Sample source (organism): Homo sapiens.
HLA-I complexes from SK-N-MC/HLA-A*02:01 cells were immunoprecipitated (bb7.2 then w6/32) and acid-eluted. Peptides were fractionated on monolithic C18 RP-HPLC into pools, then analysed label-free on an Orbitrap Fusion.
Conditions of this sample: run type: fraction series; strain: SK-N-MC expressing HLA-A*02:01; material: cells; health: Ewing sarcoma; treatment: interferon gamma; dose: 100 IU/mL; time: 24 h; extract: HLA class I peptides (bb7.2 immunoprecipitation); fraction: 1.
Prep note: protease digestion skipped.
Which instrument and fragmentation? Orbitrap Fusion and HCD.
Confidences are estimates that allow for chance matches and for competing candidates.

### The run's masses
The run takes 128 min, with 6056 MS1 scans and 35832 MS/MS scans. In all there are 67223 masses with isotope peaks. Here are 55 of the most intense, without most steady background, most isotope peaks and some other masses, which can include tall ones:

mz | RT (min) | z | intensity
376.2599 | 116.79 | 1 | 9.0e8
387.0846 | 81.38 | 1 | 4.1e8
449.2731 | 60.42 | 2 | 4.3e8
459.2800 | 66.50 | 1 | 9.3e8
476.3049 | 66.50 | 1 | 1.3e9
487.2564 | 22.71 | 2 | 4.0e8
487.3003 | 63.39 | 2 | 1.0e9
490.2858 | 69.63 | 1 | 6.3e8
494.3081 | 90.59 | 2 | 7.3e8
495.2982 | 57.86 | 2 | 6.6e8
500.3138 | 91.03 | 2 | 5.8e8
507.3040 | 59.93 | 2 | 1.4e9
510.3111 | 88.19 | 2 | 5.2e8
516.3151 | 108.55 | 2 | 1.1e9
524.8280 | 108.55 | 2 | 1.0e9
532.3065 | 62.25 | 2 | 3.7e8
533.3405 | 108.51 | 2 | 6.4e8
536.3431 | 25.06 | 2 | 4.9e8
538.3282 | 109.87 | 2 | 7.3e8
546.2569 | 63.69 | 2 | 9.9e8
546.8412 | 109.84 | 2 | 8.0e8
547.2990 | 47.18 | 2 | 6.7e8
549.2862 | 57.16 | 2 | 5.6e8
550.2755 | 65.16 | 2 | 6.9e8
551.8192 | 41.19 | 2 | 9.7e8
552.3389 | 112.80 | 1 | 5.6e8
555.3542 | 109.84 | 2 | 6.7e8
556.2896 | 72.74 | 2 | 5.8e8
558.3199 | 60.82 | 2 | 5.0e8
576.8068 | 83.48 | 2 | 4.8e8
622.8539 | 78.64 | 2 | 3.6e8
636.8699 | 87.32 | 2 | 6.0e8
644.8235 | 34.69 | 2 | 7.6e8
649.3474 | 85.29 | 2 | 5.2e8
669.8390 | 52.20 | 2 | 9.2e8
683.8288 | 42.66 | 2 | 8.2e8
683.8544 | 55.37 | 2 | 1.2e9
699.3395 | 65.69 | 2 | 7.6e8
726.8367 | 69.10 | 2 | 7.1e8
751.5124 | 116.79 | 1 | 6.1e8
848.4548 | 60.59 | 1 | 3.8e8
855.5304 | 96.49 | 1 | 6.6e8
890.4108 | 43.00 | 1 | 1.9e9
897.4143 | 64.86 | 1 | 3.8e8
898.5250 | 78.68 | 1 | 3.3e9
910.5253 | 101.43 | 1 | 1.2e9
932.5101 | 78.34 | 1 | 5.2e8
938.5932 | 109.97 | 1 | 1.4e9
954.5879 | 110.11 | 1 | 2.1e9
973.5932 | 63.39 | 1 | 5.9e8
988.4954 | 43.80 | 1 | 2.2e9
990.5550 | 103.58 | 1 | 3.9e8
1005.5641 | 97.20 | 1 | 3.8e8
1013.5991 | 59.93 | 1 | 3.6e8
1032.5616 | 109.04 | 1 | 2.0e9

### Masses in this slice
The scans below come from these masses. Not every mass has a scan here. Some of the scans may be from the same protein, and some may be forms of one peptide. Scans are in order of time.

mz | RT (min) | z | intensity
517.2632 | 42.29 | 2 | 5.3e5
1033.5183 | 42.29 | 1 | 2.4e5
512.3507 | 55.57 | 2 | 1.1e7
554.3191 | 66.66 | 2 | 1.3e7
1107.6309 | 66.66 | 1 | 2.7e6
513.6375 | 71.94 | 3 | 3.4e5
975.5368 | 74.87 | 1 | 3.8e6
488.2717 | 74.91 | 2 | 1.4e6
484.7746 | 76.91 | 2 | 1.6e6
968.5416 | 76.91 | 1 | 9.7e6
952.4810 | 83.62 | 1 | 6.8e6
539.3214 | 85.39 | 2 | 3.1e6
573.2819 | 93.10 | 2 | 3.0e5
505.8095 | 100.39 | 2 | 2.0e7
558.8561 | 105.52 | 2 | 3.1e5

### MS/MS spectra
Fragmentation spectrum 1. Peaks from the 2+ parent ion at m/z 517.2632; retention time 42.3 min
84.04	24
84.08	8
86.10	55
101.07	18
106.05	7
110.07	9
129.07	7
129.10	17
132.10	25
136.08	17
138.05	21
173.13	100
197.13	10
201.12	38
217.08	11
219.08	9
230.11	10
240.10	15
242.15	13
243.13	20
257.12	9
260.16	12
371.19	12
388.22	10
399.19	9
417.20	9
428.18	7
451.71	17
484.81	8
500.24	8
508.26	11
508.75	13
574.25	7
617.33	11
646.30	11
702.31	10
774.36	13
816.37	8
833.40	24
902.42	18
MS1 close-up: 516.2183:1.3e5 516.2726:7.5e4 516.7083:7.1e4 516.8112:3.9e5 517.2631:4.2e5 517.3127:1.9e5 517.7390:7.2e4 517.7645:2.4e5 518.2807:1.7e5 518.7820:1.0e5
Fragment assignments: a2 at 173.13 | Imm-L/I at 86.10 | b2 at 201.12 | y1 at 132.10 | y7 at 833.40 | Imm-E-18 at 84.04 | y2-17 at 243.13 | b8 at 902.42 | Imm-Q at 101.07 | y2-18 at 242.15 | b7 at 774.36 | p-17^2 at 508.75 | y2 at 260.16 | y3-17 at 371.19 | internal-SE at 217.08 | p-18^2 at 508.26 | y5 at 617.33 | b6 at 646.30 | y3 at 388.22 | internal-TQ at 230.11 | b4-18 at 399.19 | internal-QQ at 257.12 | b4 at 417.20 | y7-17 at 816.37 | b5-18 at 500.24
Interpretation: SISETQQQL
Assignment confidence: 99%
Lower-ranked matches: none close
From: Protein NLRC5 (NLRC5, Q86WI3)

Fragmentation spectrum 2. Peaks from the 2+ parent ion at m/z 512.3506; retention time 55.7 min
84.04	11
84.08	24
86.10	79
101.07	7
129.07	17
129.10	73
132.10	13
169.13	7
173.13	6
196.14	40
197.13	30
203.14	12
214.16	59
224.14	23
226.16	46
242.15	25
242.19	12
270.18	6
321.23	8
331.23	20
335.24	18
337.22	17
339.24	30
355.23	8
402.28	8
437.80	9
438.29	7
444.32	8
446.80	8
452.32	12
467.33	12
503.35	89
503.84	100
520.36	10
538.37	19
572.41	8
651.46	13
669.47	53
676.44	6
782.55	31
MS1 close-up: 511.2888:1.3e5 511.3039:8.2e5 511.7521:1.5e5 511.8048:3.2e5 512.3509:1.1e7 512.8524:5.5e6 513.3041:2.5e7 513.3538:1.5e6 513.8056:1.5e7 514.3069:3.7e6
Fragment assignments: p-17^2 at 503.84 | p-18^2 at 503.35 | Imm-L/I at 86.10 | a2 at 214.16 | y6 at 669.47 | internal-PK at 226.16 | y7 at 782.55 | internal-LPK at 339.24 | b2 at 242.15 | Imm-K-17 at 84.08 | b2-18 at 224.14 | y3 at 331.23 | internal-PKIKA at 538.37 | y6^2 at 335.24 | b3-18 at 337.22 | y1 at 132.10 | internal-PKIK at 467.33 | y2 at 203.14 | internal-KI at 242.19 | internal-ILPK at 452.32 | Imm-Q-17 at 84.04 | b8-18^2 at 437.80 | y4 at 444.32 | b3 at 355.23 | b7-18^2 at 402.28 | b8^2 at 446.80 | y5 at 572.41 | b8-17^2 at 438.29 | a1 at 101.07 | b6-17 at 676.44
Interpretation: QILPKIKAI
Assignment confidence: 99%
Lower-ranked matches: none close
From: Large ribosomal subunit protein eL6 (RPL6, Q02878)

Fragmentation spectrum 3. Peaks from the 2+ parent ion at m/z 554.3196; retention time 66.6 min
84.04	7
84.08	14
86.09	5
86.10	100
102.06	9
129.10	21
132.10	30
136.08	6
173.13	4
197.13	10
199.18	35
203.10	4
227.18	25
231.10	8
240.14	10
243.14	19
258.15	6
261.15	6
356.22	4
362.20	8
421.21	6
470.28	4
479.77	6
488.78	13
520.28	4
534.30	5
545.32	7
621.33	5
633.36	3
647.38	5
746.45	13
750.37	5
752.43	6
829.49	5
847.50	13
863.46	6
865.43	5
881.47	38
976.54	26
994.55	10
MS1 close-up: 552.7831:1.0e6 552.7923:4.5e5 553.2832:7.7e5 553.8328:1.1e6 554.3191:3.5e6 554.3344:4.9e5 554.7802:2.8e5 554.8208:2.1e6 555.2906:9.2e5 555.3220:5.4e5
Fragment assignments: Imm-L/I at 86.10 | y7 at 881.47 | a2 at 199.18 | y1 at 132.10 | b8 at 976.54 | b2 at 227.18 | y2-18 at 243.14 | Imm-K-17 at 84.08 | b7 at 847.50 | b6 at 746.45 | b8^2 at 488.78 | y8 at 994.55 | internal-EK-18 at 240.14 | Imm-E at 102.06 | internal-TE at 231.10 | y3 at 362.20 | p-18^2 at 545.32 | Imm-E-18 at 84.04 | Imm-Y at 136.08 | y7-18 at 863.46 | internal-EKY at 421.21 | internal-EK at 258.15 | y6 at 752.43 | y2 at 261.15 | b8-18^2 at 479.77 | b5 at 647.38 | internal-LEKY at 534.30 | b7-18 at 829.49 | internal-TE-28 at 203.10 | internal-EKYV at 520.28 | b3 at 356.22
Interpretation: ILEKYVTEI
Assignment confidence: 99%
Lower-ranked matches: none close
From: Inositol 1,4,5-trisphosphate-gated calcium channel ITPR1 (ITPR1, Q14643)

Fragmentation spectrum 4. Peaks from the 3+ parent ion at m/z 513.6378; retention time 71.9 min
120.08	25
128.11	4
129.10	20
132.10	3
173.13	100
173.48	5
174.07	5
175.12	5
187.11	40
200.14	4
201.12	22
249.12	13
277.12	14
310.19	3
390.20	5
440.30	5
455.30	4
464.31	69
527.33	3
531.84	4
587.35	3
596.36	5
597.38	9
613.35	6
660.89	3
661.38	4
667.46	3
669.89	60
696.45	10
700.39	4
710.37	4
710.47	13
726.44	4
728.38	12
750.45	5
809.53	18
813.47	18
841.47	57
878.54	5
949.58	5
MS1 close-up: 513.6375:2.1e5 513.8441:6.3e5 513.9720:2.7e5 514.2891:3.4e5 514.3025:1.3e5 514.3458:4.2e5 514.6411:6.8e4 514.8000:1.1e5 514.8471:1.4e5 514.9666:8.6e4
Fragment assignments: a2 at 173.13 | y11^2 at 669.89 | Imm-F at 120.08 | b2 at 201.12 | internal-FE at 277.12 | internal-FE-28 at 249.12 | y8 at 949.58 | y7 at 878.54 | y10^2 at 596.36 | y6 at 750.45 | internal-LFE at 390.20 | y11-17^2 at 661.38 | y9^2 at 531.84 | internal-AK at 200.14 | y10-18^2 at 587.35 | y1 at 132.10 | y11-18^2 at 660.89
Interpretation: SLFELAKKTKFNL
Assignment confidence: 99%
Lower-ranked matches: none close
From: Sodium-coupled neutral amino acid symporter 1 (SLC38A1, Q9H2H9)

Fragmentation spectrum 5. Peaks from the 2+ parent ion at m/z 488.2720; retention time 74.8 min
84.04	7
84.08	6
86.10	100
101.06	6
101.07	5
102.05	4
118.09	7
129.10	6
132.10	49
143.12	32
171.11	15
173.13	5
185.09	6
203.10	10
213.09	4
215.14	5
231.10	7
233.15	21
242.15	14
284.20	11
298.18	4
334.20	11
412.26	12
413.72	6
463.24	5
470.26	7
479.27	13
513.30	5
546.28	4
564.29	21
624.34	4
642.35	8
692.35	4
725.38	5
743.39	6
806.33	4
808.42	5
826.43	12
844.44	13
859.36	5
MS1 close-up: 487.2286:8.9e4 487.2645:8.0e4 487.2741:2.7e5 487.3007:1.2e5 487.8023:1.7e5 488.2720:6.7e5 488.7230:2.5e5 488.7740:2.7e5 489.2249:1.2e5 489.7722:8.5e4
Fragment assignments: Imm-L/I at 86.10 | y1 at 132.10 | a2 at 143.12 | y2 at 233.15 | y5 at 564.29 | b2 at 171.11 | internal-LQ at 242.15 | b8 at 844.44 | p-18^2 at 479.27 | b8-18 at 826.43 | b4 at 412.26 | b3 at 284.20 | y3 at 334.20 | internal-TT at 203.10 | b6 at 642.35 | Imm-E-18 at 84.04 | internal-TE at 231.10 | internal-TT-18 at 185.09 | b7 at 743.39 | Imm-Q at 101.07 | y2-18 at 215.14 | b7-18 at 725.38 | y4 at 463.24 | b5 at 513.30 | internal-TE-18 at 213.09 | y5-18 at 546.28 | y6 at 692.35 | b6-18 at 624.34 | Imm-E at 102.05
Interpretation: GLLQTETTL
Assignment confidence: 99%
Lower-ranked matches: none close
From: Transmembrane protein 131 (TMEM131, Q92545)

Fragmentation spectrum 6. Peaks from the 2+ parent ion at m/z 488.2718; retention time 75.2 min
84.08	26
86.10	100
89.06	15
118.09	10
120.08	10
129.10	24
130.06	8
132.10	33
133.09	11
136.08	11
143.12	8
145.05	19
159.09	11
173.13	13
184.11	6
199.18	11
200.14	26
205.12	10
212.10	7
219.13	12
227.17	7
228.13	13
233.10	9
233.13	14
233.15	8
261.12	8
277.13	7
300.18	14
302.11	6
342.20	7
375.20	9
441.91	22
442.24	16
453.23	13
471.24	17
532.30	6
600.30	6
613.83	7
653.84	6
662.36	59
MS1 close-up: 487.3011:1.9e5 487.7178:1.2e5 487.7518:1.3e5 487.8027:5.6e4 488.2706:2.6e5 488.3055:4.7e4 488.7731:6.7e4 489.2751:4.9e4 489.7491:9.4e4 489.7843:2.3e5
Fragment assignments: Imm-L/I at 86.10 | y1 at 132.10 | y2 at 233.15 | a2 at 143.12
Interpretation: GLLQTETTL
Assignment confidence: 55%
Lower-ranked matches: none close
From: Transmembrane protein 131 (TMEM131, Q92545), if the peptide is right

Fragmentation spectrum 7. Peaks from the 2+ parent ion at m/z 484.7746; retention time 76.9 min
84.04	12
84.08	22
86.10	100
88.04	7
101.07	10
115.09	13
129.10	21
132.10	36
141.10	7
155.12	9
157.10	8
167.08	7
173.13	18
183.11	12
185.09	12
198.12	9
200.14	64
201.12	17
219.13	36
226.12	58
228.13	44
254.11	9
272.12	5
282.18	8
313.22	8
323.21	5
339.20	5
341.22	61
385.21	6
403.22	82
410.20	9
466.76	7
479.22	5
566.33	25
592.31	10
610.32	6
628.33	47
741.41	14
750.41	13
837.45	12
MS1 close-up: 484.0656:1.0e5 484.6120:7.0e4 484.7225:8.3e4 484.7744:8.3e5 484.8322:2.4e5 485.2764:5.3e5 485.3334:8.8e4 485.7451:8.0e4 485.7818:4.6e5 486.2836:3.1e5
Fragment assignments: Imm-L/I at 86.10 | y4 at 403.22 | a2 at 200.14 | b3 at 341.22 | internal-PQ at 226.12 | y6 at 628.33 | b2 at 228.13 | y2 at 219.13 | y1 at 132.10 | b5 at 566.33 | y2-18 at 201.12 | y7 at 741.41 | b7 at 750.41 | internal-PS at 185.09 | b8 at 837.45 | Imm-Q-17 at 84.04 | Imm-Q at 101.07 | internal-PSS-18 at 254.11 | internal-PQPS at 410.20 | internal-PQ-28 at 198.12 | internal-PS-28 at 157.10 | a3 at 313.22 | internal-PS-18 at 167.08 | y4-18 at 385.21 | y6-18 at 610.32 | internal-PSS at 272.12 | b3-18 at 323.21 | internal-LPQ at 339.20
Interpretation: NLLPQPSSI
Assignment confidence: 99%
Lower-ranked matches: none close
From: Zinc finger CCHC domain-containing protein 8 (ZCCHC8, Q6NZY4)

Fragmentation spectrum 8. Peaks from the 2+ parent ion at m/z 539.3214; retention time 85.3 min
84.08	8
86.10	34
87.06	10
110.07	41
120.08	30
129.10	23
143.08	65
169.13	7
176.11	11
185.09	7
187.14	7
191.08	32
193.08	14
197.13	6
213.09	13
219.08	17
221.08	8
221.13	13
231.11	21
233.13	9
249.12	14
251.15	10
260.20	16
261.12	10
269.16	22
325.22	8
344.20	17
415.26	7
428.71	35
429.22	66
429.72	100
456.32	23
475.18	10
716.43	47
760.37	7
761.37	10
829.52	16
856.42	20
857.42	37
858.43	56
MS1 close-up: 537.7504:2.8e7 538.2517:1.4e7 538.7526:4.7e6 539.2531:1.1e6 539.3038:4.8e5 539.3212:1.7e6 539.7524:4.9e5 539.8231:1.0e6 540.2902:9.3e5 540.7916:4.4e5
Fragment assignments: y6 at 716.43 | Imm-L/I at 86.10 | Imm-F at 120.08 | y4 at 456.32 | b2-18 at 231.11 | b3-18 at 344.20 | y2 at 260.20 | y7 at 829.52 | b2 at 249.12 | a2 at 221.13 | Imm-K-17 at 84.08 | internal-PVK at 325.22 | y7^2 at 415.26
Interpretation: FTLPYPVKI
Assignment confidence: 98%
Lower-ranked matches: none close
From: Very-long-chain (3R)-3-hydroxyacyl-CoA dehydratase 3 (HACD3, Q9P035)

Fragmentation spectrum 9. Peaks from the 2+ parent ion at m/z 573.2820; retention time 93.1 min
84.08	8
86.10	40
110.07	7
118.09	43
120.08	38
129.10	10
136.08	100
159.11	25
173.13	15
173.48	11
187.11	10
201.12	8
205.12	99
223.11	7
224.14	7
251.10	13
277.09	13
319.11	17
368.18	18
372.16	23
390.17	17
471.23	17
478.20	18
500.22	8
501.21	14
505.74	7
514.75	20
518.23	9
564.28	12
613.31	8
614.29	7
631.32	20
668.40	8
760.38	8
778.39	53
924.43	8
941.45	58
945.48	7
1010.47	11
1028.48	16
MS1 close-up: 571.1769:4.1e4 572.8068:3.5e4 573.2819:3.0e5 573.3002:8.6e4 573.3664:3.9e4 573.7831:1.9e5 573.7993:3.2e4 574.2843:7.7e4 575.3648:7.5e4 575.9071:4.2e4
Fragment assignments: Imm-Y at 136.08 | y2 at 205.12 | b7 at 941.45 | b6 at 778.39 | y1 at 118.09 | Imm-L/I at 86.10 | Imm-F at 120.08 | b3-17 at 372.16 | b5 at 631.32 | y3 at 368.18 | internal-LM[Oxidation]E at 390.17 | b8 at 1028.48 | b4-17 at 501.21 | internal-M[Oxidation]E at 277.09 | internal-YS at 251.10 | p-18^2 at 564.28 | b8-18 at 1010.47 | y2-18 at 187.11 | b4 at 518.23 | b5-18 at 613.31 | b6-18 at 760.38 | b4-18 at 500.22 | b7-17 at 924.43 | b2-18 at 224.14 | b5-17 at 614.29 | internal-YS-28 at 223.11
Interpretation: QLM[Oxidation]ELFYSV
Assignment confidence: 99%
Lower-ranked matches: none close
From: Reduced folate transporter (SLC19A1, P41440)

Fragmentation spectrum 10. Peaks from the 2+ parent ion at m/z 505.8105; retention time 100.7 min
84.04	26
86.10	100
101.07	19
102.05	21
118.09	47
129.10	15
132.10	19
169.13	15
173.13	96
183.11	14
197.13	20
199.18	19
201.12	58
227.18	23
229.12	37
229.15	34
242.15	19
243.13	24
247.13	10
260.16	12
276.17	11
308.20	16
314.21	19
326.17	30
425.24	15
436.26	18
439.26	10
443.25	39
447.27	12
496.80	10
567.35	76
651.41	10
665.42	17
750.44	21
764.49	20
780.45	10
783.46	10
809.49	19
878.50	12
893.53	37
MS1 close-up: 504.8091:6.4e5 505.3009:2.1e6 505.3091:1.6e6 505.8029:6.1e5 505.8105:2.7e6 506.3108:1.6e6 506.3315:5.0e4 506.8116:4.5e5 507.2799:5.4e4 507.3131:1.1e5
Fragment assignments: Imm-L/I at 86.10 | y1 at 118.09 | y2-18 at 229.12 | b8 at 893.53 | internal-PVE at 326.17 | Imm-E-18 at 84.04 | b2 at 227.18 | Imm-E at 102.05 | b7 at 764.49 | a2 at 199.18 | b6 at 665.42 | internal-PVEV at 425.24 | y2 at 247.13 | p-18^2 at 496.80 | internal-LPVE at 439.26
Interpretation: IILPVEVEV
Assignment confidence: 99%
Lower-ranked matches: none close
From: Transmembrane protein 131 (TMEM131, Q92545)
Probable co-eluting peptide: SLLEPPLQL, 2+, precursor 505.30. Ions: y1 at 132.10 | b2 at 201.12 | y2 at 260.16 | b3 at 314.21 | b4 at 443.25 | y5 at 567.35 | b7 at 750.44 | b8 at 878.50

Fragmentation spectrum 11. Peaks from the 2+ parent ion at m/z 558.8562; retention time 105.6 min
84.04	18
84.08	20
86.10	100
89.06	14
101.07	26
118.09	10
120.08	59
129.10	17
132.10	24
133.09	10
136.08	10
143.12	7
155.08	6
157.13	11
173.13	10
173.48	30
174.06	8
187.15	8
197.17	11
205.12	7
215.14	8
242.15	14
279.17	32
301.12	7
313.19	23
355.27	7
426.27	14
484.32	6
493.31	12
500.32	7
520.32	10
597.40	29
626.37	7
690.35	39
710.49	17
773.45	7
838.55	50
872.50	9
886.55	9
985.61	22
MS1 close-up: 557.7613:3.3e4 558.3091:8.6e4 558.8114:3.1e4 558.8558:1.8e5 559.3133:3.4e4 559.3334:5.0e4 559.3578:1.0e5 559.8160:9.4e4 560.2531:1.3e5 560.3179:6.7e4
Fragment assignments: Imm-L/I at 86.10 | Imm-F at 120.08 | b7 at 838.55 | y2 at 279.17 | b5 at 597.40 | Imm-Q at 101.07 | y1 at 132.10 | b8 at 985.61 | Imm-K-17 at 84.08 | Imm-E-18 at 84.04 | b6 at 710.49 | internal-LQ at 242.15 | b8^2 at 493.31 | y4 at 520.32 | b3 at 355.27 | b4 at 484.32
Interpretation: KIIEILQFI
Assignment confidence: 50%
Lower-ranked matches: KILEILQFI 50%
Mass alone cannot separate the I and L versions.
From: Inositol 1,4,5-trisphosphate-gated calcium channel ITPR1 (ITPR1, Q14643) (or a close relative)

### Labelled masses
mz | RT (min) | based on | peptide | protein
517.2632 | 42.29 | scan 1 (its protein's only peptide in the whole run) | SISETQQQL | NLRC5 (rests on one peptide)
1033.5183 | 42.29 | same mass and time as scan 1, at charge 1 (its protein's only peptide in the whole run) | SISETQQQL | NLRC5 (rests on one peptide)
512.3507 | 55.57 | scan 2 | QILPKIKAI | RPL6
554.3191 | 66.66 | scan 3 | ILEKYVTEI | ITPR1
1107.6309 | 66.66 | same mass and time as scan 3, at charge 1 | ILEKYVTEI | ITPR1
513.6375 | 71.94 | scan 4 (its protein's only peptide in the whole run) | SLFELAKKTKFNL | SLC38A1 (rests on one peptide)
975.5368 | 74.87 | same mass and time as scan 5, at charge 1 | GLLQTETTL | TMEM131
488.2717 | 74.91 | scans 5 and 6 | GLLQTETTL | TMEM131
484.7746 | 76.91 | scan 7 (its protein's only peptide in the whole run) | NLLPQPSSI | ZCCHC8 (rests on one peptide)
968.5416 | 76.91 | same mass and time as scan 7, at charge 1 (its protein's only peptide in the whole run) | NLLPQPSSI | ZCCHC8 (rests on one peptide)
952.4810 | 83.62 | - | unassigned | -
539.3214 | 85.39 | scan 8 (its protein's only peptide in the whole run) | FTLPYPVKI | HACD3 (rests on one peptide)
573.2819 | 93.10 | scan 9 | QLM[Oxidation]ELFYSV | SLC19A1
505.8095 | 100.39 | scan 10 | IILPVEVEV | TMEM131
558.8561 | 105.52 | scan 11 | KIIEILQFI (I or L uncertain) | ITPR1 (or a close relative)

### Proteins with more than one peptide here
- Scans 3 and 11: 2 peptides of Inositol 1,4,5-trisphosphate-gated calcium channel ITPR1 (ITPR1, Q14643). These scans cover residues 983-991 and 1483-1491 of its 2758 residues. 1 of the peptides could also come from a close relative.
- Scans 5 and 10: 2 peptides of Transmembrane protein 131 (TMEM131, Q92545). These scans cover residues 80-88 and 308-316 of its 1883 residues. Scan 6 may belong here too.